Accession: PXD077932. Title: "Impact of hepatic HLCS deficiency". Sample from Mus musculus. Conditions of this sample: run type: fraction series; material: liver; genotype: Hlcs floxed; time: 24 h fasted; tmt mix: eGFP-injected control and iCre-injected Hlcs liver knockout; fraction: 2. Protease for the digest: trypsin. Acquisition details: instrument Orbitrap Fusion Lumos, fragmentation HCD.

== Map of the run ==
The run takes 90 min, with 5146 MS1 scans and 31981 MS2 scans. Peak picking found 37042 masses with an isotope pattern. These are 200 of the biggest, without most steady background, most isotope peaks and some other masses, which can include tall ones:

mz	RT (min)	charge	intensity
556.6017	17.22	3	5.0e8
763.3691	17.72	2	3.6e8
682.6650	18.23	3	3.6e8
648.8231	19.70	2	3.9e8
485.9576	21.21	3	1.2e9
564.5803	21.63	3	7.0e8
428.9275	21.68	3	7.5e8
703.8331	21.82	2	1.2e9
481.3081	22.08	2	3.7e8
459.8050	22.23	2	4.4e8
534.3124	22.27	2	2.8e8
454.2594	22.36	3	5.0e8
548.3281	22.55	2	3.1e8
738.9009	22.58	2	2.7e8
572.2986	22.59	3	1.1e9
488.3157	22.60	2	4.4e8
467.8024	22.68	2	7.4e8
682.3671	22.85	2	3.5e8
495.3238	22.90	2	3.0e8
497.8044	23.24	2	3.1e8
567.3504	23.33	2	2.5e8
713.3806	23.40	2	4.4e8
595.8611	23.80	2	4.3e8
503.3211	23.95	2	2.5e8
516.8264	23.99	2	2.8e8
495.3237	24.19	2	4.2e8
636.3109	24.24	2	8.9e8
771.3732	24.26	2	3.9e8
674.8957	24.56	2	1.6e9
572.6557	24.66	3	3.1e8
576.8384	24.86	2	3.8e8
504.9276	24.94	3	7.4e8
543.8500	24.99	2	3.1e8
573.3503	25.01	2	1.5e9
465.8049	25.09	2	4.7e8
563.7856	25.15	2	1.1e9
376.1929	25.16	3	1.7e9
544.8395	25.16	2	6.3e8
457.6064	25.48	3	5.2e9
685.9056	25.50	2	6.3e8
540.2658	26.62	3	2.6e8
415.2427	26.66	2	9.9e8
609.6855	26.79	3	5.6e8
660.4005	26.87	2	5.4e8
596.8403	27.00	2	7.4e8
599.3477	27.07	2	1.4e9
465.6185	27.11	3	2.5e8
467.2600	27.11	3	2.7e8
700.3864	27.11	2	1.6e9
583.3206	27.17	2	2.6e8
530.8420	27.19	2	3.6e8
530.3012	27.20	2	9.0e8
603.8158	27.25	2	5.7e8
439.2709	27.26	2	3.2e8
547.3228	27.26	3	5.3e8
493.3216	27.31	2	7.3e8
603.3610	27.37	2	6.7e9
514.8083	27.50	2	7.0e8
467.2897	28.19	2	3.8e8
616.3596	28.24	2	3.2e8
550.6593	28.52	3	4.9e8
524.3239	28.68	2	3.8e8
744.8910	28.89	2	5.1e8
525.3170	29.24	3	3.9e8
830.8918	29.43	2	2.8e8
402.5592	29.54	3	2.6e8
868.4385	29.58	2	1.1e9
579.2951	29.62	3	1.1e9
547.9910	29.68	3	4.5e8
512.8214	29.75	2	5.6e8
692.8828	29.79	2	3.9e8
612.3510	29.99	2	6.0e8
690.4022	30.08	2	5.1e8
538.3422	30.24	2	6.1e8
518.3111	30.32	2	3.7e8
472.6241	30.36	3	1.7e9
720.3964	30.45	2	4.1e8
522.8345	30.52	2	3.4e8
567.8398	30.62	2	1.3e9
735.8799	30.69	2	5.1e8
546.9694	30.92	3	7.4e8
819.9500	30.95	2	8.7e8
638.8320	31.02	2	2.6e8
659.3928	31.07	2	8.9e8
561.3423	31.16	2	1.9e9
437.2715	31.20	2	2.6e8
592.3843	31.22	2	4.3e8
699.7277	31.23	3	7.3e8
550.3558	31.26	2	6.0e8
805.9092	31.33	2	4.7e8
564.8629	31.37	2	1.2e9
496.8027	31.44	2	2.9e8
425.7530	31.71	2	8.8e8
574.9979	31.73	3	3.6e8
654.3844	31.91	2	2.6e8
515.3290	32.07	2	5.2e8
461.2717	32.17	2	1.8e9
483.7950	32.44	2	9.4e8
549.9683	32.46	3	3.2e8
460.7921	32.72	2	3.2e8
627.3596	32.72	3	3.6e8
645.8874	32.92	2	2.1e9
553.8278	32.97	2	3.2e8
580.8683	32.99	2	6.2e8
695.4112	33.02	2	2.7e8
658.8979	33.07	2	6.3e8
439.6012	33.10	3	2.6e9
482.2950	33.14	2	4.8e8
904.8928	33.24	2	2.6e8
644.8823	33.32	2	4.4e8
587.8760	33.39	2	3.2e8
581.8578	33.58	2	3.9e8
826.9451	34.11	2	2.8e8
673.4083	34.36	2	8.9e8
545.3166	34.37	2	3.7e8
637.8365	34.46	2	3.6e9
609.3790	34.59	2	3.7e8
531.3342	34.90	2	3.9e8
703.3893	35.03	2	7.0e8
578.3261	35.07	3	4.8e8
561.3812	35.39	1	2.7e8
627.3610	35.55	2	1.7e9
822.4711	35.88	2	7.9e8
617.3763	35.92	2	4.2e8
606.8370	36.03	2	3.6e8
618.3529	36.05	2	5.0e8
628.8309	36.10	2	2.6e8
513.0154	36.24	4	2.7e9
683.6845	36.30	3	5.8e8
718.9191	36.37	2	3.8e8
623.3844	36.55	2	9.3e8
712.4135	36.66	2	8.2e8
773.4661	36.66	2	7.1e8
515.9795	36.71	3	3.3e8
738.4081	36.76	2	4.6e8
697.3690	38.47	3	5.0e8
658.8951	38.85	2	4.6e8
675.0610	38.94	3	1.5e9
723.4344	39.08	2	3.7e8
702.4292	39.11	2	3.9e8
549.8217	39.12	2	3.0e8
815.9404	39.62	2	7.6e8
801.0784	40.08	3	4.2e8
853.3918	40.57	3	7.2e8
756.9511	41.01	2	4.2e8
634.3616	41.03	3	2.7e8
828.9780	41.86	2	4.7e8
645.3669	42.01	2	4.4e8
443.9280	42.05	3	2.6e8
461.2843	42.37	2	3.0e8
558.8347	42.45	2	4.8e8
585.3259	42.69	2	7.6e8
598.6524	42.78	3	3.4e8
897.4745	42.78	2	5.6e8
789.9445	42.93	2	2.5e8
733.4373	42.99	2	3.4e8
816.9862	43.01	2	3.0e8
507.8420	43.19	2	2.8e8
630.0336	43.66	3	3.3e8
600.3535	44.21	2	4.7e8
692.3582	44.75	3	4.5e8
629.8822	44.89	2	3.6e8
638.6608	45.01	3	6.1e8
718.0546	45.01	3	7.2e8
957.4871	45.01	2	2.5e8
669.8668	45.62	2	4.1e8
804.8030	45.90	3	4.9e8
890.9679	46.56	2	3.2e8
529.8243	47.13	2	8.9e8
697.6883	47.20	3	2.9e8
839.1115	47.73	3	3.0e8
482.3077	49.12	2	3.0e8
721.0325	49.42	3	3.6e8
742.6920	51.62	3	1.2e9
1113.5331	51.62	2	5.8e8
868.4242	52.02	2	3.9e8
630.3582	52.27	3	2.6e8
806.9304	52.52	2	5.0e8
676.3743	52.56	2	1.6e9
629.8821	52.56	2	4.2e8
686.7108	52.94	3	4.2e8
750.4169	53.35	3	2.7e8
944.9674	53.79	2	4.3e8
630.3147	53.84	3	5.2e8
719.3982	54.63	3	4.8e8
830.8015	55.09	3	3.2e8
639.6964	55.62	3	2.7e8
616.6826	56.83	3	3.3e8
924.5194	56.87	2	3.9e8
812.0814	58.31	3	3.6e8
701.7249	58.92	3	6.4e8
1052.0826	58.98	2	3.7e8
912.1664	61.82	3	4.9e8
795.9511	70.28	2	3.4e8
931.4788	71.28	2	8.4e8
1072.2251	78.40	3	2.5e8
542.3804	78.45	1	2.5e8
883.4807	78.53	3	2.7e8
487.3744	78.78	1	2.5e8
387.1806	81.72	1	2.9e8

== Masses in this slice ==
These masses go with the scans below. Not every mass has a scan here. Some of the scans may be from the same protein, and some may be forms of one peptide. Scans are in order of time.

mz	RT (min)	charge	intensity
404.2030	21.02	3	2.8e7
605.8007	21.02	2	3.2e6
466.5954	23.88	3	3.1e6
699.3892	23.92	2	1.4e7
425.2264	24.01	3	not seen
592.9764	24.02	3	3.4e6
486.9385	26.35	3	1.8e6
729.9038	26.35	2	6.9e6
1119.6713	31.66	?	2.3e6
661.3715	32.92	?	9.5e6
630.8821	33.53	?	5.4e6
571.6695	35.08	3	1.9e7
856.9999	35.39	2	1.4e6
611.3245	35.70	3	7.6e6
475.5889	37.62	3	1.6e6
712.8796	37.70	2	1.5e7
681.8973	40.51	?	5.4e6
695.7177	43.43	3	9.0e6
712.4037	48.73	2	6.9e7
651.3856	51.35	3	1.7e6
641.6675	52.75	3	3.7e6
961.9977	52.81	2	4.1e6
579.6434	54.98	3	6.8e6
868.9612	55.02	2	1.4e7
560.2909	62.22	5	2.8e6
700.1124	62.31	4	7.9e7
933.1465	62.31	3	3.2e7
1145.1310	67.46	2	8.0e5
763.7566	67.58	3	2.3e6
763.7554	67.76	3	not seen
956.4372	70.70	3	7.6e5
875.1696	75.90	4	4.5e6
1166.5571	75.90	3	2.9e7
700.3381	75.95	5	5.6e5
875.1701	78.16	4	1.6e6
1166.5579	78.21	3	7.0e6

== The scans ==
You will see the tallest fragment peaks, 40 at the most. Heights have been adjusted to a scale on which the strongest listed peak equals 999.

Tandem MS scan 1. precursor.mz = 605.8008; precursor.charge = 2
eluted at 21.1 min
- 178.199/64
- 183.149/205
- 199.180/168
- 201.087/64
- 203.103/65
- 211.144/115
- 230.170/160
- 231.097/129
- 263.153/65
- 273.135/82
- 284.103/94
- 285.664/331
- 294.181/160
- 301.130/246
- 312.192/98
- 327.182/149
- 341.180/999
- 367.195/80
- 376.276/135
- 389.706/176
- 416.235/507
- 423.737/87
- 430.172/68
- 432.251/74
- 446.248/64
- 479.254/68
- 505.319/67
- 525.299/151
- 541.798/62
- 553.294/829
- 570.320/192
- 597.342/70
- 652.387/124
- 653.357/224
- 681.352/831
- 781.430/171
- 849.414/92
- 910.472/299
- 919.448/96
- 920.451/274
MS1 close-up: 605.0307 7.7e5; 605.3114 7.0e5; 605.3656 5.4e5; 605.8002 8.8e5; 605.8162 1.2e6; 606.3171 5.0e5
Sequences that fit:
- YHEEFEK(tmt) (confidence 0.99)
Protein: LIM and SH3 domain protein 1 (Lasp1, Q61792)
Marked peaks: 230.170 = intact tag | 273.135 = a2+ | 301.130 = b2+ | 376.276 = y1+ | 430.172 = b3+ | 505.319 = y2+ | 652.387 = y3+ | 781.430 = y4+ | 910.472 = y5+

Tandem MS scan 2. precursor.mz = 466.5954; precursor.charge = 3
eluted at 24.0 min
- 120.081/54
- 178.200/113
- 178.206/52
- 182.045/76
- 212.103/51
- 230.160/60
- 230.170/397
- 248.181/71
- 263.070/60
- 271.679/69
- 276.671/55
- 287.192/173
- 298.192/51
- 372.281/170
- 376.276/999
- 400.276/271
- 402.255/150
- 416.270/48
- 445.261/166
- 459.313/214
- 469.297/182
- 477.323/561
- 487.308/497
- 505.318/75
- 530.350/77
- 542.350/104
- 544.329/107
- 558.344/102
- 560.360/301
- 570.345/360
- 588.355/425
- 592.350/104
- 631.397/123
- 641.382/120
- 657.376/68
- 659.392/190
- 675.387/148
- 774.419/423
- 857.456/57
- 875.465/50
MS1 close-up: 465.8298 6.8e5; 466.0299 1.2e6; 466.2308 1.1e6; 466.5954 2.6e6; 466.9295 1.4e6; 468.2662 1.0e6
Sequences that fit:
- (tmt)-GLSTADM(ox)TK(tmt) (confidence 0.99)
Protein: Cytosol aminopeptidase (Lap3, Q9CPY7)
Marked peaks: 230.160 = y2-H2O++ | 230.170 = intact tag | 263.070 = internal-DM(ox) | 287.192 = b1+ | 372.281 = a2+ | 376.276 = y1+ | 400.276 = b2+ | 445.261 = parent-CH4SO+++ | 459.313 = a3+ | 469.297 = b3-H2O+ | 477.323 = y2+ | 487.308 = b3+ | 560.360 = a4+ | 570.345 = b4-H2O+ | 588.355 = b4+ | 631.397 = a5+ | 641.382 = b5-H2O+ | 659.392 = b5+ | 675.387 = y4-CH4SO+ | 774.419 = b6+ | 857.456 = b7-CH4SO+

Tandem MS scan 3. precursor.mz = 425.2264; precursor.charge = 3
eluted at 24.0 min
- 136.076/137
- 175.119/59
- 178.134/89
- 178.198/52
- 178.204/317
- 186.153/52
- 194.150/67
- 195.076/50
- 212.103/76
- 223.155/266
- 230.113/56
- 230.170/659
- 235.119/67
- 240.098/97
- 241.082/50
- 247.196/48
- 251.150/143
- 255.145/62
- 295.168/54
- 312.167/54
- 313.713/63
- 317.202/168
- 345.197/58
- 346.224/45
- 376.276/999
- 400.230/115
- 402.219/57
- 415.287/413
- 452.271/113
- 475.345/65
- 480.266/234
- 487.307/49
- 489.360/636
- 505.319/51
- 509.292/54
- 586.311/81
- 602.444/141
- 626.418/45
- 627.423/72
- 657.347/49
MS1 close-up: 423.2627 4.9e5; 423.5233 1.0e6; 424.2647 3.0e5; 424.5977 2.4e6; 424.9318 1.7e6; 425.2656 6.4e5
Sequences that fit:
- (tmt)-SYHAWAGPR (confidence 0.99)
Protein: Acyl-CoA dehydrogenase family member 10 (Acad10, Q8K370)
Marked peaks: 136.076 = imm Y | 175.119 = y1+ | 230.170 = intact tag | 255.145 = y2-NH3+ | 312.167 = y3-NH3+ | 317.202 = b1+ | 400.230 = y4+ | 452.271 = a2+ | 480.266 = b2+ | 586.311 = y5+ | 657.347 = y6+

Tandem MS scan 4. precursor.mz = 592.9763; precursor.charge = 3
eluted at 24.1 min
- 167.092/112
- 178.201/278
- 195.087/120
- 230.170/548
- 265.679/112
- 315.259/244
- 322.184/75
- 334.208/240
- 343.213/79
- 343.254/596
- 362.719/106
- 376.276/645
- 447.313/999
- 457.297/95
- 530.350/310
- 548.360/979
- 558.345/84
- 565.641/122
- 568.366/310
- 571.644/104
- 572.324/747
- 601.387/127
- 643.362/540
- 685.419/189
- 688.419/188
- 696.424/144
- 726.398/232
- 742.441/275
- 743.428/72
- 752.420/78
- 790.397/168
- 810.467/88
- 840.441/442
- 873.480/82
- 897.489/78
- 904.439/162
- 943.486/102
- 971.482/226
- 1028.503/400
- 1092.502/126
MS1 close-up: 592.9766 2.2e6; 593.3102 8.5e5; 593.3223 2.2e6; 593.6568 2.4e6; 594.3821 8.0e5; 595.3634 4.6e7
Sequences that fit:
- (tmt)-INDAM(ox)NMGHTAK(tmt) (confidence 0.99)
Protein: Ubiquinone biosynthesis protein COQ9, mitochondrial (Coq9, Q8K1Z0)
Marked peaks: 167.092 = internal-GH-CO | 195.087 = internal-GH | 230.170 = intact tag | 265.679 = y3-H2O++ | 315.259 = a1+ | 334.208 = y4-H2O++ | 343.213 = y4++ | 343.254 = b1+ | 362.719 = y5-H2O++ | 376.276 = y1+ | 447.313 = y2+ | 457.297 = b2+ | 530.350 = y3-H2O+ | 548.360 = y3+ | 571.644 = parent-CH4SO+++ | 572.324 = b3+ | 643.362 = b4+ | 685.419 = y4+ | 726.398 = b5-CH4SO+ | 742.441 = y5+ | 790.397 = b5+ | 840.441 = b6-CH4SO+ | 873.480 = y6+ | 904.439 = b6+ | 971.482 = b7-CH4SO+ | 1028.503 = b8-CH4SO+ | 1092.502 = b8+

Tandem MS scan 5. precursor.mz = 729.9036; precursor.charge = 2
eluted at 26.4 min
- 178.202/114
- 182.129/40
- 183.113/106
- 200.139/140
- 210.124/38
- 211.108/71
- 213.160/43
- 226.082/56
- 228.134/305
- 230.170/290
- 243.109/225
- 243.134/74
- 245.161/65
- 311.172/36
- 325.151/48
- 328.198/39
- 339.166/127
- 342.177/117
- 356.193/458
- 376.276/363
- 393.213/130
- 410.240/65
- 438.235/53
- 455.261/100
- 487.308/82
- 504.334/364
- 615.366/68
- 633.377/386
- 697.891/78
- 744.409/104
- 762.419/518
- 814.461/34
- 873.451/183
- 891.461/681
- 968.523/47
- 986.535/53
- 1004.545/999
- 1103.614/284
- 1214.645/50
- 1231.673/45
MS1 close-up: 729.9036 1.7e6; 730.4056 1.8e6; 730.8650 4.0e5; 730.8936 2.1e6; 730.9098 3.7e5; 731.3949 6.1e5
Sequences that fit:
- LNQVLEEEQK(tmt) (confidence 0.99)
Protein: Ubiquinone biosynthesis protein COQ9, mitochondrial (Coq9, Q8K1Z0)
Marked peaks: 200.139 = a2+ | 210.124 = b2-H2O+ | 211.108 = b2-NH3+ | 213.160 = internal-VL | 228.134 = b2+ | 230.170 = intact tag | 243.109 = internal-NQ | 243.134 = internal-LE | 328.198 = a3+ | 339.166 = b3-NH3+ | 342.177 = internal-NQV | 356.193 = b3+ | 376.276 = y1+ | 438.235 = b4-NH3+ | 455.261 = b4+ | 487.308 = y2-NH3+ | 504.334 = y2+ | 615.366 = y3-H2O+ | 633.377 = y3+ | 744.409 = y4-H2O+ | 762.419 = y4+ | 873.451 = y5-H2O+ | 891.461 = y5+ | 986.535 = y6-H2O+ | 1004.545 = y6+ | 1103.614 = y7+ | 1214.645 = y8-NH3+ | 1231.673 = y8+

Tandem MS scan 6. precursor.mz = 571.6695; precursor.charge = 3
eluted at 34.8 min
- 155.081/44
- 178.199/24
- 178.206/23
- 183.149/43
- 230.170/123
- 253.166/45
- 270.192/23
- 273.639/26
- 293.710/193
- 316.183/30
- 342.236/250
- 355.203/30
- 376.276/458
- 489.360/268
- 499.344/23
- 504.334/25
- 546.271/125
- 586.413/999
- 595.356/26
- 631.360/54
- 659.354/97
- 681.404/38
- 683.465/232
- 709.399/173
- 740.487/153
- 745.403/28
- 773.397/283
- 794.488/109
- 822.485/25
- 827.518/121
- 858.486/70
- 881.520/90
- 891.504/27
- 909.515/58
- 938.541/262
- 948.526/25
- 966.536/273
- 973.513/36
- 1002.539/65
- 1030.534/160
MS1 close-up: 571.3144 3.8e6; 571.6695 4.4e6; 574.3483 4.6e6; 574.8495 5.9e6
Sequences that fit:
- LREM(ox)LNISGPPLK(tmt) (confidence 0.99)
Protein: Cytosol aminopeptidase (Lap3, Q9CPY7)
Marked peaks: 155.081 = internal-GP | 230.170 = intact tag | 253.166 = b2-NH3+ | 270.192 = b2+ | 273.639 = b4++ | 293.710 = y3++ | 342.236 = y4++ | 376.276 = y1+ | 489.360 = y2+ | 546.271 = b4+ | 586.413 = y3+ | 595.356 = b5-CH4SO+ | 631.360 = a5+ | 659.354 = b5+ | 683.465 = y4+ | 709.399 = b6-CH4SO+ | 740.487 = y5+ | 745.403 = a6+ | 773.397 = b6+ | 822.485 = b7-CH4SO+ | 827.518 = y6+ | 909.515 = b8-CH4SO+ | 966.536 = b9-CH4SO+ | 973.513 = b8+ | 1002.539 = a9+ | 1030.534 = b9+

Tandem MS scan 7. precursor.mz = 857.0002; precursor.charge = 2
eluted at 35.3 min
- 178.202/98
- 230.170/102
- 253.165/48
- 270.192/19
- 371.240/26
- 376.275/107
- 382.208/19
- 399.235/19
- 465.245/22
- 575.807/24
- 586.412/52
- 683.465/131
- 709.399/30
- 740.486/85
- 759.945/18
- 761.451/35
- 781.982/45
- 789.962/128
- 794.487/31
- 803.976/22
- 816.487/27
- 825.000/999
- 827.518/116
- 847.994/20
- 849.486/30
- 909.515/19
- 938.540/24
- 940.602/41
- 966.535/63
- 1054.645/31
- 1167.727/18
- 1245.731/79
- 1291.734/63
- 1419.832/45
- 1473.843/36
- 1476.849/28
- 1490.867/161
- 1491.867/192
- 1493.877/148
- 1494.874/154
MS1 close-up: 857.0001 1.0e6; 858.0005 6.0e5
Same neutral mass as scan 6, at another charge and at about the same time. Recurring here: scan 6's b2+, y1+, y3+, y4+, y5+ and y6+.
Sequences that fit:
- LREM(ox)LNISGPPLK(tmt) (confidence 0.99)
Protein: Cytosol aminopeptidase (Lap3, Q9CPY7)
Marked peaks: 230.170 = intact tag | 253.165 = b2-NH3+ | 270.192 = b2+ | 371.240 = a3+ | 376.275 = y1+ | 382.208 = b3-NH3+ | 399.235 = b3+ | 586.412 = y3+ | 683.465 = y4+ | 709.399 = b6-CH4SO+ | 740.486 = y5+ | 825.000 = parent-CH4SO++ | 827.518 = y6+ | 847.994 = parent-H2O++ | 909.515 = b8-CH4SO+ | 940.602 = y7+ | 966.535 = b9-CH4SO+ | 1054.645 = y8+ | 1167.727 = y9+

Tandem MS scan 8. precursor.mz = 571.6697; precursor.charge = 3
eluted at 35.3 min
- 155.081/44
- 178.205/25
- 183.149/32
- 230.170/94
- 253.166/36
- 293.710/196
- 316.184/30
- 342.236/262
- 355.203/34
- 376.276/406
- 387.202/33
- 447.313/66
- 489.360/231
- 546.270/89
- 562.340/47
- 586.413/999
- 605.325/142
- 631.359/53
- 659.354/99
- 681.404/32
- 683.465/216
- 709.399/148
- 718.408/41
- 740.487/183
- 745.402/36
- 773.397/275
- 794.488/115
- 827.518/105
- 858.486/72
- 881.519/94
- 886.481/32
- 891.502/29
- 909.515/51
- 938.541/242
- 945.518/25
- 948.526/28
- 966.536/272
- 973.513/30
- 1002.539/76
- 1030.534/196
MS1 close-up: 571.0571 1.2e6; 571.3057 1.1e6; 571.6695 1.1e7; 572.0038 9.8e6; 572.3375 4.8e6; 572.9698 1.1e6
Same precursor as scan 6. Recurring here: that scan's y1+, y2+, y3+, y3++, y4+, y4++, y5+ and y6+.
Sequences that fit:
- LREM(ox)LNISGPPLK(tmt) (confidence 0.99)
Protein: Cytosol aminopeptidase (Lap3, Q9CPY7)
Marked peaks: 155.081 = internal-GP | 230.170 = intact tag | 253.166 = b2-NH3+ | 293.710 = y3++ | 342.236 = y4++ | 376.276 = y1+ | 387.202 = b6++ | 489.360 = y2+ | 546.270 = b4+ | 586.413 = y3+ | 631.359 = a5+ | 659.354 = b5+ | 683.465 = y4+ | 709.399 = b6-CH4SO+ | 740.487 = y5+ | 745.402 = a6+ | 773.397 = b6+ | 827.518 = y6+ | 858.486 = a7+ | 886.481 = b7+ | 909.515 = b8-CH4SO+ | 945.518 = a8+ | 966.536 = b9-CH4SO+ | 973.513 = b8+ | 1002.539 = a9+ | 1030.534 = b9+

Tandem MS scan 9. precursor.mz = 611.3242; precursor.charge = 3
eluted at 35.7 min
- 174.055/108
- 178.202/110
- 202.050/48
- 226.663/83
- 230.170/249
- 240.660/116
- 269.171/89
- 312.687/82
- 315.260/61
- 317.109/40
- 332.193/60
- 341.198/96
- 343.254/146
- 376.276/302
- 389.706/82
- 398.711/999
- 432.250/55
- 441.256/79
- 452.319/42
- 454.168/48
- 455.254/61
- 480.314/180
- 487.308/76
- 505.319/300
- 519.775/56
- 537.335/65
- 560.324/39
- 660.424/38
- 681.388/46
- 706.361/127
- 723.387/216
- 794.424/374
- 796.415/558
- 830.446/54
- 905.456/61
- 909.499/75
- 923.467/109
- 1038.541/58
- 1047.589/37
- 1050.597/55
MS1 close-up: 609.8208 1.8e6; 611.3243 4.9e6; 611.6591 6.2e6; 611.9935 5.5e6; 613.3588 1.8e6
Sequences that fit:
- (tmt)-LHGSGDLEAW(diox)EK(tmt) (confidence 0.90)
Protein: Cytosol aminopeptidase (Lap3, Q9CPY7)
Marked peaks: 230.170 = intact tag | 240.660 = b2++ | 269.171 = b3++ | 312.687 = b4++ | 315.260 = a1+ | 317.109 = internal-GSGD | 332.193 = b5-H2O++ | 341.198 = b5++ | 343.254 = b1+ | 376.276 = y1+ | 389.706 = b6-H2O++ | 398.711 = b6++ | 452.319 = a2+ | 455.254 = b7++ | 480.314 = b2+ | 487.308 = y2-H2O+ | 505.319 = y2+ | 519.775 = b8++ | 537.335 = b3+ | 681.388 = b5+ | 706.361 = y3-NH3+ | 723.387 = y3+ | 794.424 = y4+ | 796.415 = b6+ | 905.456 = y5-H2O+ | 909.499 = b7+ | 923.467 = y5+ | 1038.541 = b8+

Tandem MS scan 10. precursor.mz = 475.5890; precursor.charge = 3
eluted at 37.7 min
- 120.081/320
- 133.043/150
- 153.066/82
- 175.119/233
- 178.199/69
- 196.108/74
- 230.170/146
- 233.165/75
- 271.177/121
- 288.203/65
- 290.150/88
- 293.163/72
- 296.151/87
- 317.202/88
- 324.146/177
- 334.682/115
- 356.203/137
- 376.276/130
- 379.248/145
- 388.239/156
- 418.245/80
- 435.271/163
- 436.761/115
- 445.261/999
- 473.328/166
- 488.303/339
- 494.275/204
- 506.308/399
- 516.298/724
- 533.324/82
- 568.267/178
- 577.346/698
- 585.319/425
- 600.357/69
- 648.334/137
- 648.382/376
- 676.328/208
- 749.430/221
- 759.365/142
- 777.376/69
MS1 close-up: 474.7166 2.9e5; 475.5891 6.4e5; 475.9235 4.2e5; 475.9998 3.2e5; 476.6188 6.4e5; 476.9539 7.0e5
Sequences that fit:
- (tmt)-SAGAC(cam)TAAAFLR (confidence 0.99)
Protein: Cytosol aminopeptidase (Lap3, Q9CPY7)
Marked peaks: 120.081 = imm F | 133.043 = imm C(cam) | 175.119 = y1+ | 230.170 = intact tag | 271.177 = y2-NH3+ | 288.203 = y2+ | 290.150 = internal-AAF | 317.202 = b1+ | 388.239 = b2+ | 418.245 = y3-NH3+ | 435.271 = y3+ | 445.261 = b3+ | 488.303 = a4+ | 506.308 = y4+ | 516.298 = b4+ | 577.346 = y5+ | 648.334 = a5+ | 648.382 = y6+ | 676.328 = b5+ | 749.430 = y7+ | 759.365 = b6-H2O+ | 777.376 = b6+

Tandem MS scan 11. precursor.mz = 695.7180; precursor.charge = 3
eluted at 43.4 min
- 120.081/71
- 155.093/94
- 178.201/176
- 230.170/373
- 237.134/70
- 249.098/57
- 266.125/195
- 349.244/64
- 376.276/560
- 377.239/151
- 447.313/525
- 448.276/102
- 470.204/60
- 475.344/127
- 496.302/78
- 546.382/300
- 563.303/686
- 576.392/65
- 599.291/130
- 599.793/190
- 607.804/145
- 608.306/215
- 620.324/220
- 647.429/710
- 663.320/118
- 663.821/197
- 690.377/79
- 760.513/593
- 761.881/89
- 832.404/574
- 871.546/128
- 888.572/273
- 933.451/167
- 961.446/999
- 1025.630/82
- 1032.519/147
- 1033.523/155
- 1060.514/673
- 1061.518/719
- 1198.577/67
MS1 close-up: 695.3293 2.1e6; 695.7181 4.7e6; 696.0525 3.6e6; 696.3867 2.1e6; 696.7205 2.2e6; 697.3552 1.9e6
Sequences that fit:
- (tmt)-FADGPDEVHQLTVAK(tmt) (confidence 0.99)
Protein: Acyl-CoA dehydrogenase family member 10 (Acad10, Q8K370)
Marked peaks: 120.081 = imm F | 230.170 = intact tag | 237.134 = internal-VH | 266.125 = internal-HQ | 349.244 = a1+ | 376.276 = y1+ | 377.239 = b1+ | 447.313 = y2+ | 448.276 = b2+ | 546.382 = y3+ | 563.303 = b3+ | 599.291 = b9++ | 599.793 = b9++ 13C | 620.324 = b4+ | 647.429 = y4+ | 663.320 = b10++ | 760.513 = y5+ | 832.404 = b6+ | 871.546 = y6-NH3+ | 888.572 = y6+ | 933.451 = a7+ | 961.446 = b7+ | 1025.630 = y7+ | 1032.519 = a8+ | 1033.523 = a8+ 13C | 1060.514 = b8+ | 1061.518 = b8+ 13C

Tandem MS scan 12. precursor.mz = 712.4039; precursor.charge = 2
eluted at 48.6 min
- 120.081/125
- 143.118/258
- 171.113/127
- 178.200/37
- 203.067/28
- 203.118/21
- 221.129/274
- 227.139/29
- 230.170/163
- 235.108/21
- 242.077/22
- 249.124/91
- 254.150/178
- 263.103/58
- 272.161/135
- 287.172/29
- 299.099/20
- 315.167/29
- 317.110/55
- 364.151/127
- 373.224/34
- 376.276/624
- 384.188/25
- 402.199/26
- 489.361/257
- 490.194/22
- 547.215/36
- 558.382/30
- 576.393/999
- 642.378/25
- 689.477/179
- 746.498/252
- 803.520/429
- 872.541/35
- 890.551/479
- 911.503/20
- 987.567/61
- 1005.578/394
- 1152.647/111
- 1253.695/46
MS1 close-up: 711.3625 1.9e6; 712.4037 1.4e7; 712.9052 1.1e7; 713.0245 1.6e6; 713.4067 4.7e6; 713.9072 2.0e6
Sequences that fit:
- GITFDSGGISIK(tmt) (confidence 0.99)
Protein: Cytosol aminopeptidase (Lap3, Q9CPY7)
Marked peaks: 120.081 = imm F | 143.118 = a2+ | 171.113 = b2+ | 203.067 = internal-DS | 221.129 = internal-TF-CO | 230.170 = intact tag | 235.108 = internal-FD-CO | 249.124 = internal-TF | 254.150 = b3-H2O+ | 263.103 = internal-FD | 272.161 = b3+ | 315.167 = internal-SGGI | 317.110 = internal-DSGG | 364.151 = internal-TFD | 376.276 = y1+ | 489.361 = y2+ | 558.382 = y3-H2O+ | 576.393 = y3+ | 689.477 = y4+ | 746.498 = y5+ | 803.520 = y6+ | 872.541 = y7-H2O+ | 890.551 = y7+ | 987.567 = y8-H2O+ | 1005.578 = y8+ | 1152.647 = y9+ | 1253.695 = y10+

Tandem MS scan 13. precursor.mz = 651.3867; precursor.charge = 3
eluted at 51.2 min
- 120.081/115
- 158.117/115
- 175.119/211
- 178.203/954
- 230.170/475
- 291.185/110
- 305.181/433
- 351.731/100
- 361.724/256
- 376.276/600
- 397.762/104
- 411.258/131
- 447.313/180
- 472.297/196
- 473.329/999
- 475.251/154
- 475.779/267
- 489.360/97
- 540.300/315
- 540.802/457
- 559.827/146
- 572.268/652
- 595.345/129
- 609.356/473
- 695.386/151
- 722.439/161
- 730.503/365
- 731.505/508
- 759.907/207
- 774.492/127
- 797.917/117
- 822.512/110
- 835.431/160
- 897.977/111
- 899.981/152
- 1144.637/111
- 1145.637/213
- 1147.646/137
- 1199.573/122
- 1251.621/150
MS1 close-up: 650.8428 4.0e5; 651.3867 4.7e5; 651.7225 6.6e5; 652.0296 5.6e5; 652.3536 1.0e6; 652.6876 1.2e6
Sequences that fit:
- (tmt)-ELHLVEEVSTLPK(tmt) (confidence 0.99)
Protein: PDZ domain-containing protein 8 (Pdzd8, B9EJ80)
Marked peaks: 230.170 = intact tag | 305.181 = b3++ | 361.724 = b4++ | 376.276 = y1+ | 411.258 = b5++ | 472.297 = b2+ | 473.329 = y2+ | 475.779 = b6++ | 540.300 = b7++ | 609.356 = b3+ | 722.439 = b4+ | 774.492 = y5+

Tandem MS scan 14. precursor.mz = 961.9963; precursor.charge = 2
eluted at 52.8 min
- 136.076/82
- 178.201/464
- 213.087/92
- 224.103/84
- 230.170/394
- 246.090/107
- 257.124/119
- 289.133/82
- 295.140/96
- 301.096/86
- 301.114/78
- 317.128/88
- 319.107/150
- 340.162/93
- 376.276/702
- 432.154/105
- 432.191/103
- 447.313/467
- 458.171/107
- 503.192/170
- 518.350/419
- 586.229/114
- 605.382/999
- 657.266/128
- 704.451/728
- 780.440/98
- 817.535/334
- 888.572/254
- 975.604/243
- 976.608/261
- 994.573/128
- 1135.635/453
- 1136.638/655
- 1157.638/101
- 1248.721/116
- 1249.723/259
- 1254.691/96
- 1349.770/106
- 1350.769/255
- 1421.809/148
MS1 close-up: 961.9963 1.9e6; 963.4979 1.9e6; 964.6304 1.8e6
Sequences that fit:
- ADMGGAATIC(cam)SAIVSAAK(tmt) (confidence 0.99)
Protein: Cytosol aminopeptidase (Lap3, Q9CPY7)
Marked peaks: 230.170 = intact tag | 246.090 = internal-MGG | 257.124 = internal-GGAA | 301.096 = internal-C(cam)SA-H2O | 317.128 = internal-MGGA | 319.107 = internal-C(cam)SA | 376.276 = y1+ | 432.154 = b5+ | 432.191 = internal-IC(cam)SA | 447.313 = y2+ | 503.192 = b6+ | 518.350 = y3+ | 605.382 = y4+ | 657.266 = b8-H2O+ | 704.451 = y5+ | 817.535 = y6+ | 888.572 = y7+ | 975.604 = y8+ | 976.608 = y8+ 13C | 1135.635 = y9+ | 1248.721 = y10+ | 1349.770 = y11+

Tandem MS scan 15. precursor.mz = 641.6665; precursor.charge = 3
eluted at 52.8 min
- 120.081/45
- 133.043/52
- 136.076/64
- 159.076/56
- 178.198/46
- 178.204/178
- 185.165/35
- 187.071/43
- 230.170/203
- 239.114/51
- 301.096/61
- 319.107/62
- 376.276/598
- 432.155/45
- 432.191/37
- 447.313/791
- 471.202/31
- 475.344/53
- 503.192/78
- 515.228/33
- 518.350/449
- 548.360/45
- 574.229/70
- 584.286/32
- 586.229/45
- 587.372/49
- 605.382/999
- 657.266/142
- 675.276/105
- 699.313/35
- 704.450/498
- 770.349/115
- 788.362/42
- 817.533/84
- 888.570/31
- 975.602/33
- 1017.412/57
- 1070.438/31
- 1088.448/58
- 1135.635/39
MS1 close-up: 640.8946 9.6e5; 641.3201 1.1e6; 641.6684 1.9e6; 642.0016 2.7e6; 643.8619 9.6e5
Same neutral mass as scan 14, in a different charge state and at about the same time. Recurring here: that scan's y2+, y3+, y4+, y5+, y6+, y7+, y8+ and y9+.
Sequences that fit:
- ADMGGAATIC(cam)SAIVSAAK(tmt) (confidence 0.99)
Protein: Cytosol aminopeptidase (Lap3, Q9CPY7)
Marked peaks: 133.043 = imm C(cam) | 159.076 = a2+ | 187.071 = b2+ | 230.170 = intact tag | 301.096 = internal-C(cam)SA-H2O | 319.107 = internal-C(cam)SA | 376.276 = y1+ | 432.155 = b5+ | 432.191 = internal-IC(cam)SA | 447.313 = y2+ | 503.192 = b6+ | 518.350 = y3+ | 574.229 = b7+ | 587.372 = y4-H2O+ | 605.382 = y4+ | 657.266 = b8-H2O+ | 675.276 = b8+ | 704.450 = y5+ | 770.349 = b9-H2O+ | 788.362 = b9+ | 817.533 = y6+ | 888.570 = y7+ | 975.602 = y8+ | 1017.412 = b11-H2O+ | 1088.448 = b12-H2O+ | 1135.635 = y9+

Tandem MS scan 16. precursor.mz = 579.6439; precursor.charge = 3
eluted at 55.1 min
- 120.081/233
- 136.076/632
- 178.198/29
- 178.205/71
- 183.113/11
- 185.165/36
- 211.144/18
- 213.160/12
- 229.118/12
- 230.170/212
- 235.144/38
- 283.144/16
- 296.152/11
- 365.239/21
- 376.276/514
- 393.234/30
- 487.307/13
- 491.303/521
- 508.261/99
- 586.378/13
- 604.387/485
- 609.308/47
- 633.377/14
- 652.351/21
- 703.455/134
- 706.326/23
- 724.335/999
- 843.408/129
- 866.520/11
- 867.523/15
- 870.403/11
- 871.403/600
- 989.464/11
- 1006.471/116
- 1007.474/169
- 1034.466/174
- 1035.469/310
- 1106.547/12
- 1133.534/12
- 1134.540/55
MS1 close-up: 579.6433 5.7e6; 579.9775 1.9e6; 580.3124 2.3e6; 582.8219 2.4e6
Sequences that fit:
- (tmt)-YDTDFYVLDK(tmt) (confidence 0.99)
Protein: Aspartate--tRNA ligase, cytoplasmic (Dars1, Q922B2)
Marked peaks: 120.081 = imm F | 136.076 = imm Y | 185.165 = internal-VL-CO | 213.160 = internal-VL | 229.118 = internal-LD | 230.170 = intact tag | 365.239 = a1+ | 376.276 = y1+ | 393.234 = b1+ | 491.303 = y2+ | 508.261 = b2+ | 586.378 = y3-H2O+ | 604.387 = y3+ | 609.308 = b3+ | 703.455 = y4+ | 706.326 = b4-H2O+ | 724.335 = b4+ | 843.408 = a5+ | 866.520 = y5+ | 871.403 = b5+ | 1006.471 = a6+ | 1034.466 = b6+ | 1133.534 = b7+

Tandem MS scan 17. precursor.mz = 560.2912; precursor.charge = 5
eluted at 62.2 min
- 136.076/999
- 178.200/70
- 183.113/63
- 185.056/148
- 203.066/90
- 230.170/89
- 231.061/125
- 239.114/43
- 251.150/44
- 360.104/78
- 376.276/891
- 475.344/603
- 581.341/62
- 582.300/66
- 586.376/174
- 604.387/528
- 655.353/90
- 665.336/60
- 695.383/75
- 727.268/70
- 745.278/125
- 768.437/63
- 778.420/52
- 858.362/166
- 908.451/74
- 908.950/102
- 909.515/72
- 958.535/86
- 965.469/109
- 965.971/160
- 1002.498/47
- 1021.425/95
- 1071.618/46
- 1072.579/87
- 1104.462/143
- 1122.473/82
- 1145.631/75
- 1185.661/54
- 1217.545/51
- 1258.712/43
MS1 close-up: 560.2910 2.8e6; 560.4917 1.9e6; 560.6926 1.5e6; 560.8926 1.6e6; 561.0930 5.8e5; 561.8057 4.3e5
Sequences that fit:
- DDEFTHLYTLIVRPDNTYEVK(tmt) (confidence 0.99)
Protein: Calreticulin (Calr, P14211)
Marked peaks: 136.076 = imm Y | 203.066 = a2+ | 230.170 = intact tag | 231.061 = b2+ | 239.114 = internal-TH | 251.150 = internal-HL | 360.104 = b3+ | 376.276 = y1+ | 475.344 = y2+ | 586.376 = y3-H2O+ | 604.387 = y3+ | 727.268 = b6-H2O+ | 745.278 = b6+ | 858.362 = b7+ | 908.451 = b15++ | 908.950 = b15++ 13C | 965.469 = b16++ | 965.971 = b16++ 13C | 1021.425 = b8+ | 1104.462 = b9-H2O+ | 1122.473 = b9+ | 1217.545 = b10-H2O+

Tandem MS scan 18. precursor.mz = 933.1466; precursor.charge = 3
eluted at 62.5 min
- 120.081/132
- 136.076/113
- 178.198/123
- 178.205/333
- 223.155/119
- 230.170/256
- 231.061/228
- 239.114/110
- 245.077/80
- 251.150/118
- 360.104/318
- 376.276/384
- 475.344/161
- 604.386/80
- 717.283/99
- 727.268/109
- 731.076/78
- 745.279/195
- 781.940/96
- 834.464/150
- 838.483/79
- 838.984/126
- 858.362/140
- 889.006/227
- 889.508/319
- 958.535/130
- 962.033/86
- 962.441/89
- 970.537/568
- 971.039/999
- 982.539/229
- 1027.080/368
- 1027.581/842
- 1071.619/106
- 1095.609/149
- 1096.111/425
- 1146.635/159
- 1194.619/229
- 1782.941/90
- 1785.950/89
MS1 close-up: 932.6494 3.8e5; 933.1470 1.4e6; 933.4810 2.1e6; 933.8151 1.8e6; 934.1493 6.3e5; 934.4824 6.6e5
The same neutral mass as scan 17, at another charge and at about the same time. Shared peaks include that scan's b2+, b3+, b6+, b7+, y1+, y2+ and y3+.
Sequences that fit:
- DDEFTHLYTLIVRPDNTYEVK(tmt) (confidence 0.99)
Protein: Calreticulin (Calr, P14211)
Marked peaks: 120.081 = imm F | 136.076 = imm Y | 223.155 = internal-HL-CO | 230.170 = intact tag | 231.061 = b2+ | 239.114 = internal-TH | 245.077 = internal-DE | 251.150 = internal-HL | 360.104 = b3+ | 376.276 = y1+ | 475.344 = y2+ | 604.386 = y3+ | 717.283 = a6+ | 727.268 = b6-H2O+ | 745.279 = b6+ | 781.940 = y11++ | 838.483 = y12++ | 838.984 = y12++ 13C | 858.362 = b7+ | 889.006 = y13++ | 889.508 = y13++ 13C | 970.537 = y14++ | 971.039 = y14++ 13C | 982.539 = y6+ | 1027.080 = y15++ | 1027.581 = y15++ 13C | 1095.609 = y16++ | 1194.619 = y8+

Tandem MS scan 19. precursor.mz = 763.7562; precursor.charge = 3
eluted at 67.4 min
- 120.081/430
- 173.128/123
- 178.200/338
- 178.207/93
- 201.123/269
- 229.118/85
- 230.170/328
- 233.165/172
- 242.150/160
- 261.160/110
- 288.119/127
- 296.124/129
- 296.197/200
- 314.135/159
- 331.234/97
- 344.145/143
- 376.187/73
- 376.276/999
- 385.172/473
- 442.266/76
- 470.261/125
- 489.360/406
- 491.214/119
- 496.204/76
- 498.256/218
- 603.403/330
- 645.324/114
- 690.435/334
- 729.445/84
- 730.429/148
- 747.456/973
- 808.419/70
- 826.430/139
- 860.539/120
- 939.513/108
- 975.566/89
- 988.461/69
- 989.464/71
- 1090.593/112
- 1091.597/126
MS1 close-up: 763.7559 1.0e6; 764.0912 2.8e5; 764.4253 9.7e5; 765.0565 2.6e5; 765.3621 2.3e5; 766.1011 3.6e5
Sequences that fit:
- LSLQPSEAIFLDDLGSNLK(tmt) (confidence 0.99)
Protein: Acyl-CoA dehydrogenase family member 10 (Acad10, Q8K370)
Marked peaks: 120.081 = imm F | 173.128 = a2+ | 201.123 = b2+ | 229.118 = internal-LD | 230.170 = intact tag | 233.165 = internal-IF-CO | 242.150 = internal-LQ | 261.160 = internal-IF | 288.119 = internal-SEA | 296.124 = internal-PSE-H2O | 296.197 = b3-H2O+ | 314.135 = internal-PSE | 344.145 = internal-LDD | 376.187 = internal-FLD | 376.276 = y1+ | 385.172 = internal-PSEA | 442.266 = b4+ | 489.360 = y2+ | 491.214 = internal-FLDD | 498.256 = internal-PSEAI | 603.403 = y3+ | 645.324 = internal-PSEAIF | 690.435 = y4+ | 729.445 = y5-H2O+ | 730.429 = y5-NH3+ | 747.456 = y5+ | 808.419 = b8-H2O+ | 826.430 = b8+ | 860.539 = y6+ | 939.513 = b9+ | 975.566 = y7+ | 1090.593 = y8+ | 1091.597 = y8+ 13C

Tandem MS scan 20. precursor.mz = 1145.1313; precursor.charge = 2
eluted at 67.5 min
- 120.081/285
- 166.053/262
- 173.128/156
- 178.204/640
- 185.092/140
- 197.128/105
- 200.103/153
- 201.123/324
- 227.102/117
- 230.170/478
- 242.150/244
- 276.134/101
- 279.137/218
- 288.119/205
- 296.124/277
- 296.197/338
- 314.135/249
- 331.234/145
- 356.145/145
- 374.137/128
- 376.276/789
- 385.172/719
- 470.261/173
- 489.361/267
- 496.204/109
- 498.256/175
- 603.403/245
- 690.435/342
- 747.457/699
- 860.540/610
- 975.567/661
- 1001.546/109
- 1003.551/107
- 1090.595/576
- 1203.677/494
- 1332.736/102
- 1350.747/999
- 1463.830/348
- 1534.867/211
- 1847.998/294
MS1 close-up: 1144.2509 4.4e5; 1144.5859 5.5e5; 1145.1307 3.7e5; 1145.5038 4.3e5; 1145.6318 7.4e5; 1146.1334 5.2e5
The same neutral mass as scan 19, at another charge and at about the same time. Shared peaks include scan 19's y1+, y2+, y3+, y4+, y5+, y6+, y7+ and y8+.
Sequences that fit:
- LSLQPSEAIFLDDLGSNLK(tmt) (confidence 0.99)
Protein: Acyl-CoA dehydrogenase family member 10 (Acad10, Q8K370)
Marked peaks: 120.081 = imm F | 173.128 = a2+ | 185.092 = internal-PS | 201.123 = b2+ | 230.170 = intact tag | 242.150 = internal-LQ | 288.119 = internal-SEA | 296.124 = internal-PSE-H2O | 296.197 = b3-H2O+ | 314.135 = internal-PSE | 376.276 = y1+ | 385.172 = internal-PSEA | 489.361 = y2+ | 498.256 = internal-PSEAI | 603.403 = y3+ | 690.435 = y4+ | 747.457 = y5+ | 860.540 = y6+ | 975.567 = y7+ | 1090.595 = y8+ | 1203.677 = y9+ | 1332.736 = y10-H2O+ | 1350.747 = y10+ | 1463.830 = y11+ | 1534.867 = y12+ | 1847.998 = y15+

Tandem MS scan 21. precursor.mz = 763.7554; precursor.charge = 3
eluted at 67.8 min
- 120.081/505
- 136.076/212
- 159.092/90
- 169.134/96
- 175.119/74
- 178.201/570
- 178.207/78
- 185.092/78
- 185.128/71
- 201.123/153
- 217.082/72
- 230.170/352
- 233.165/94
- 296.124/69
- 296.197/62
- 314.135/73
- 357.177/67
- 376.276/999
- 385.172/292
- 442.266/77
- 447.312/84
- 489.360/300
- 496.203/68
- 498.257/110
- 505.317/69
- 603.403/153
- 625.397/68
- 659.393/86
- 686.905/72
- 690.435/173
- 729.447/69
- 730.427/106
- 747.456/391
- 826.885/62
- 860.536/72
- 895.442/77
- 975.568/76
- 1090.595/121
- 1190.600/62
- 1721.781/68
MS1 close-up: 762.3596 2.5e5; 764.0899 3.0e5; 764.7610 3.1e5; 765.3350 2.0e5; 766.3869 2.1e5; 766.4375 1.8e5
Same precursor as scan 19 and at about the same time. Recurring here: that scan's y1+, y2+, y3+, y4+, y5+, y6+, y7+ and y8+.
Sequences that fit:
- LSLQPSEAIFLDDLGSNLK(tmt) (confidence 0.99)
Protein: Acyl-CoA dehydrogenase family member 10 (Acad10, Q8K370)
Marked peaks: 120.081 = imm F | 185.092 = internal-PS | 185.128 = internal-AI | 201.123 = b2+ | 217.082 = internal-SE | 230.170 = intact tag | 296.124 = internal-PSE-H2O | 296.197 = b3-H2O+ | 314.135 = internal-PSE | 376.276 = y1+ | 385.172 = internal-PSEA | 442.266 = b4+ | 489.360 = y2+ | 498.257 = internal-PSEAI | 603.403 = y3+ | 690.435 = y4+ | 729.447 = y5-H2O+ | 730.427 = y5-NH3+ | 747.456 = y5+ | 860.536 = y6+ | 975.568 = y7+ | 1090.595 = y8+

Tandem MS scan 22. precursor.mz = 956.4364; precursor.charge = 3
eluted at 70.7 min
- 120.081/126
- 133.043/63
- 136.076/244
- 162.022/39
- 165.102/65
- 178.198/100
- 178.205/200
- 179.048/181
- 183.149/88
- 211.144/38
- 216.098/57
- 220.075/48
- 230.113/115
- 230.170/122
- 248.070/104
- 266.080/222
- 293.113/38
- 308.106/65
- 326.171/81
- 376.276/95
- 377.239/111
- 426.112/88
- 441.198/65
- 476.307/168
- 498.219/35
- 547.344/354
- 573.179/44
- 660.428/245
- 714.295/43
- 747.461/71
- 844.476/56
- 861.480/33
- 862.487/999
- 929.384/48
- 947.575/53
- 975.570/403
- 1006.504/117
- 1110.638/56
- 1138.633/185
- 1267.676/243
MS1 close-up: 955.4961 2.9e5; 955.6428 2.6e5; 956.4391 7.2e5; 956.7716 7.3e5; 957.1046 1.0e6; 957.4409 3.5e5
Sequences that fit:
- (tmt)-FVAISDLYEPIDDGSESQVFC(cam)SC(cam) (confidence 0.99)
Protein: Rab GDP dissociation inhibitor alpha (Gdi1, P50396)
Marked peaks: 120.081 = imm F | 133.043 = imm C(cam) | 136.076 = imm Y | 179.048 = y1+ | 183.149 = internal-PI-CO | 211.144 = internal-PI | 216.098 = internal-SQ | 230.170 = intact tag | 248.070 = y2-H2O+ | 266.080 = y2+ | 293.113 = internal-YE | 308.106 = internal-FC(cam) | 326.171 = internal-PID | 377.239 = b1+ | 426.112 = y3+ | 441.198 = internal-PIDD | 476.307 = b2+ | 498.219 = internal-PIDDG | 547.344 = b3+ | 573.179 = y4+ | 660.428 = b4+ | 747.461 = b5+ | 844.476 = b6-H2O+ | 862.487 = b6+ | 947.575 = a7+ | 975.570 = b7+ | 1110.638 = a8+ | 1138.633 = b8+ | 1267.676 = b9+

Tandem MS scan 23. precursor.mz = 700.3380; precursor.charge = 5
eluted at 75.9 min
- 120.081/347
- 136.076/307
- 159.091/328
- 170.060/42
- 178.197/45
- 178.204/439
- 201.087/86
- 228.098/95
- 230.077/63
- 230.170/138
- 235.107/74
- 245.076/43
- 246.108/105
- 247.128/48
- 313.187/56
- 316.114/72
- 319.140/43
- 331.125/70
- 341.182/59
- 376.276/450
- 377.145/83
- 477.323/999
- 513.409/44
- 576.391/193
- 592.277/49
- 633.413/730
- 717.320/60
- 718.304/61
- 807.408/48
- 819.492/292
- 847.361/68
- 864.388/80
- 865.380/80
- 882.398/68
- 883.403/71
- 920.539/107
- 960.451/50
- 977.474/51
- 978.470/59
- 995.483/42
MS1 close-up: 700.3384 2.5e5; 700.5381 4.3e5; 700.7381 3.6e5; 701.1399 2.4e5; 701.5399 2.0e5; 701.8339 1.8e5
Sequences that fit:
- SGTIFDNFLITNDEAYAEEFGNETWGVTK(tmt) (confidence 0.90)
Protein: Calreticulin (Calr, P14211)
Marked peaks: 120.081 = imm F | 136.076 = imm Y | 159.091 = imm W | 201.087 = internal-EA | 228.098 = b3-H2O+ | 230.077 = internal-DN | 230.170 = intact tag | 235.107 = internal-AY | 245.076 = internal-DE | 246.108 = b3+ | 316.114 = internal-DEA | 319.140 = internal-FGN | 331.125 = internal-TND | 341.182 = b4-H2O+ | 376.276 = y1+ | 377.145 = internal-FDN | 477.323 = y2+ | 576.391 = y3+ | 633.413 = y4+ | 717.320 = b7-H2O+ | 718.304 = b7-NH3+ | 819.492 = y5+ | 864.388 = b8-H2O+ | 882.398 = b8+ | 883.403 = b8+ 13C | 920.539 = y6+ | 977.474 = b9-H2O+ | 978.470 = b9-H2O+ 13C | 995.483 = b9+

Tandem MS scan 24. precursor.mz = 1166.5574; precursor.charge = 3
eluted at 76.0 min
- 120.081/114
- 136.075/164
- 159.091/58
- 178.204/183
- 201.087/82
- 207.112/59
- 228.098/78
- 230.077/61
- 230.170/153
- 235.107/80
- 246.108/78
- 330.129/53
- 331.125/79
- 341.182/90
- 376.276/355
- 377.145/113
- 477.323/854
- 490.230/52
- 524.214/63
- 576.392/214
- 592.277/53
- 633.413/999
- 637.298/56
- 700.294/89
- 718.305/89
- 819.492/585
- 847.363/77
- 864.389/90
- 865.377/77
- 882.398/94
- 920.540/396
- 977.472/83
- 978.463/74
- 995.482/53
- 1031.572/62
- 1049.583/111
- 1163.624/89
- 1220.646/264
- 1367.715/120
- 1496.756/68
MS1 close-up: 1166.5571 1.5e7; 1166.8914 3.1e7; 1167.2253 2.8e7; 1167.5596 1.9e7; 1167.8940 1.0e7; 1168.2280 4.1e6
The same neutral mass as scan 23, at another charge and at about the same time. Shared peaks include scan 23's b8+, b9+, y1+, y2+, y3+, y4+, y5+ and y6+.
Sequences that fit:
- SGTIFDNFLITNDEAYAEEFGNETWGVTK(tmt) (confidence 0.99)
Protein: Calreticulin (Calr, P14211)
Marked peaks: 120.081 = imm F | 136.075 = imm Y | 159.091 = imm W | 201.087 = internal-EA | 207.112 = internal-AY-CO | 228.098 = b3-H2O+ | 230.077 = internal-DN | 230.170 = intact tag | 235.107 = internal-AY | 246.108 = b3+ | 330.129 = internal-AEE | 331.125 = internal-TND | 341.182 = b4-H2O+ | 376.276 = y1+ | 377.145 = internal-FDN | 477.323 = y2+ | 490.230 = internal-IFDN | 524.214 = internal-FDNF | 576.392 = y3+ | 633.413 = y4+ | 718.305 = b7-NH3+ | 819.492 = y5+ | 864.389 = b8-H2O+ | 865.377 = b8-NH3+ | 882.398 = b8+ | 920.540 = y6+ | 977.472 = b9-H2O+ | 978.463 = b9-NH3+ | 995.482 = b9+ | 1031.572 = y7-H2O+ | 1049.583 = y7+ | 1163.624 = y8+ | 1220.646 = y9+ | 1367.715 = y10+ | 1496.756 = y11+

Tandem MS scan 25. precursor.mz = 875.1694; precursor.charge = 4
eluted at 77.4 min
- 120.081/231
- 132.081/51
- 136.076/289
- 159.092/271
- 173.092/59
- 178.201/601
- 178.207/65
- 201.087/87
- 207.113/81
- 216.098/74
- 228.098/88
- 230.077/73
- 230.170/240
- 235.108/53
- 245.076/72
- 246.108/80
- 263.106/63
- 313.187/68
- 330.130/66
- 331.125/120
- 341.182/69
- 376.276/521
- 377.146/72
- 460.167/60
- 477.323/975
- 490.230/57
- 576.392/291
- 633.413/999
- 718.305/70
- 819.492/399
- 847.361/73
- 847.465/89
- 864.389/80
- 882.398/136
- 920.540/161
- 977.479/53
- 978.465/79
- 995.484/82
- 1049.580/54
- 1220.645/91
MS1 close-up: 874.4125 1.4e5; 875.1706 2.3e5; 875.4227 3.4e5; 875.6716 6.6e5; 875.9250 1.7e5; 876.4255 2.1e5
Same neutral mass as scan 24, in a different charge state. Shared peaks include scan 24's y1+, y2+, y3+, y4+, y5+, y6+, y7+ and y9+.
Sequences that fit:
- SGTIFDNFLITNDEAYAEEFGNETWGVTK(tmt) (confidence 0.90)
Protein: Calreticulin (Calr, P14211)
Marked peaks: 120.081 = imm F | 136.076 = imm Y | 159.092 = imm W | 173.092 = internal-EA-CO | 201.087 = internal-EA | 207.113 = internal-AY-CO | 216.098 = internal-TN | 228.098 = b3-H2O+ | 230.077 = internal-DN | 230.170 = intact tag | 235.108 = internal-AY | 245.076 = internal-DE | 246.108 = b3+ | 330.130 = internal-AEE | 331.125 = internal-TND | 341.182 = b4-H2O+ | 376.276 = y1+ | 377.146 = internal-FDN | 460.167 = internal-TNDE | 477.323 = y2+ | 490.230 = internal-IFDN | 576.392 = y3+ | 633.413 = y4+ | 718.305 = b7-NH3+ | 819.492 = y5+ | 864.389 = b8-H2O+ | 882.398 = b8+ | 920.540 = y6+ | 977.479 = b9-H2O+ | 978.465 = b9-NH3+ | 995.484 = b9+ | 1049.580 = y7+ | 1220.645 = y9+

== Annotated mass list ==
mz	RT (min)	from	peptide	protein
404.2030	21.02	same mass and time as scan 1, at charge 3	YHEEFEK(tmt)	Lasp1
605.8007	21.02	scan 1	YHEEFEK(tmt)	Lasp1
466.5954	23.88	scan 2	(tmt)-GLSTADM(ox)TK(tmt)	Lap3
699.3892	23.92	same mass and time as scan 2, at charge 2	(tmt)-GLSTADM(ox)TK(tmt)	Lap3
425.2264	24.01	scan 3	(tmt)-SYHAWAGPR	Acad10
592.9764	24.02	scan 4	(tmt)-INDAM(ox)NMGHTAK(tmt)	Coq9
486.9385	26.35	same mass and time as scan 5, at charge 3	LNQVLEEEQK(tmt)	Coq9
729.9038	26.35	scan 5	LNQVLEEEQK(tmt)	Coq9
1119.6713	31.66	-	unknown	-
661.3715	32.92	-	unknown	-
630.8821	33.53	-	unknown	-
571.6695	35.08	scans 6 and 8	LREM(ox)LNISGPPLK(tmt)	Lap3
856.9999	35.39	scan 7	LREM(ox)LNISGPPLK(tmt)	Lap3
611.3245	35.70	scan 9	(tmt)-LHGSGDLEAW(diox)EK(tmt)	Lap3
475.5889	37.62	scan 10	(tmt)-SAGAC(cam)TAAAFLR	Lap3
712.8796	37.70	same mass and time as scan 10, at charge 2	(tmt)-SAGAC(cam)TAAAFLR	Lap3
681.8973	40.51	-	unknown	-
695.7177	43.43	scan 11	(tmt)-FADGPDEVHQLTVAK(tmt)	Acad10
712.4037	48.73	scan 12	GITFDSGGISIK(tmt)	Lap3
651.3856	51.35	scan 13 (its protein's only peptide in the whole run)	(tmt)-ELHLVEEVSTLPK(tmt)	Pdzd8 (rests on one peptide)
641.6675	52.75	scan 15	ADMGGAATIC(cam)SAIVSAAK(tmt)	Lap3
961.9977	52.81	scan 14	ADMGGAATIC(cam)SAIVSAAK(tmt)	Lap3
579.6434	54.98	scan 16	(tmt)-YDTDFYVLDK(tmt)	Dars1
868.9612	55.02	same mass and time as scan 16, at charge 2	(tmt)-YDTDFYVLDK(tmt)	Dars1
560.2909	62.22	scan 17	DDEFTHLYTLIVRPDNTYEVK(tmt)	Calr
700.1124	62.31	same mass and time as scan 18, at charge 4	DDEFTHLYTLIVRPDNTYEVK(tmt)	Calr
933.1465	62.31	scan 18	DDEFTHLYTLIVRPDNTYEVK(tmt)	Calr
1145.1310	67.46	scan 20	LSLQPSEAIFLDDLGSNLK(tmt)	Acad10
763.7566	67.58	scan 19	LSLQPSEAIFLDDLGSNLK(tmt)	Acad10
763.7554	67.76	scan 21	LSLQPSEAIFLDDLGSNLK(tmt)	Acad10
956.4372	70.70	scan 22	(tmt)-FVAISDLYEPIDDGSESQVFC(cam)SC(cam)	Gdi1
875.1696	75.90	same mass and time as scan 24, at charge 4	SGTIFDNFLITNDEAYAEEFGNETWGVTK(tmt)	Calr
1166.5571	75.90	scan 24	SGTIFDNFLITNDEAYAEEFGNETWGVTK(tmt)	Calr
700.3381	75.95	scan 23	SGTIFDNFLITNDEAYAEEFGNETWGVTK(tmt)	Calr
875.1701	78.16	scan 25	SGTIFDNFLITNDEAYAEEFGNETWGVTK(tmt)	Calr
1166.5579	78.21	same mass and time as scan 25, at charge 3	SGTIFDNFLITNDEAYAEEFGNETWGVTK(tmt)	Calr

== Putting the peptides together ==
- Scans 2, 6, 7, 8, 9, 10, 12, 14 and 15: 6 peptides of Cytosol aminopeptidase (Lap3, Q9CPY7). These scans cover residues 26-34, 67-79, 177-188, 283-294, 304-321 and 458-469 of its 519 residues.
- Scans 3, 11, 19, 20 and 21: 3 peptides of Acyl-CoA dehydrogenase family member 10 (Acad10, Q8K370). These scans cover residues 201-219, 617-625 and 1038-1052 of its 1069 residues.
- Scans 4 and 5: 2 peptides of Ubiquinone biosynthesis protein COQ9, mitochondrial (Coq9, Q8K1Z0). These scans cover residues 152-161 and 272-283 of its 313 residues.
- Scans 17, 18, 23, 24 and 25: 2 peptides of Calreticulin (Calr, P14211). These scans cover residues 165-185 and 323-351 of its 416 residues.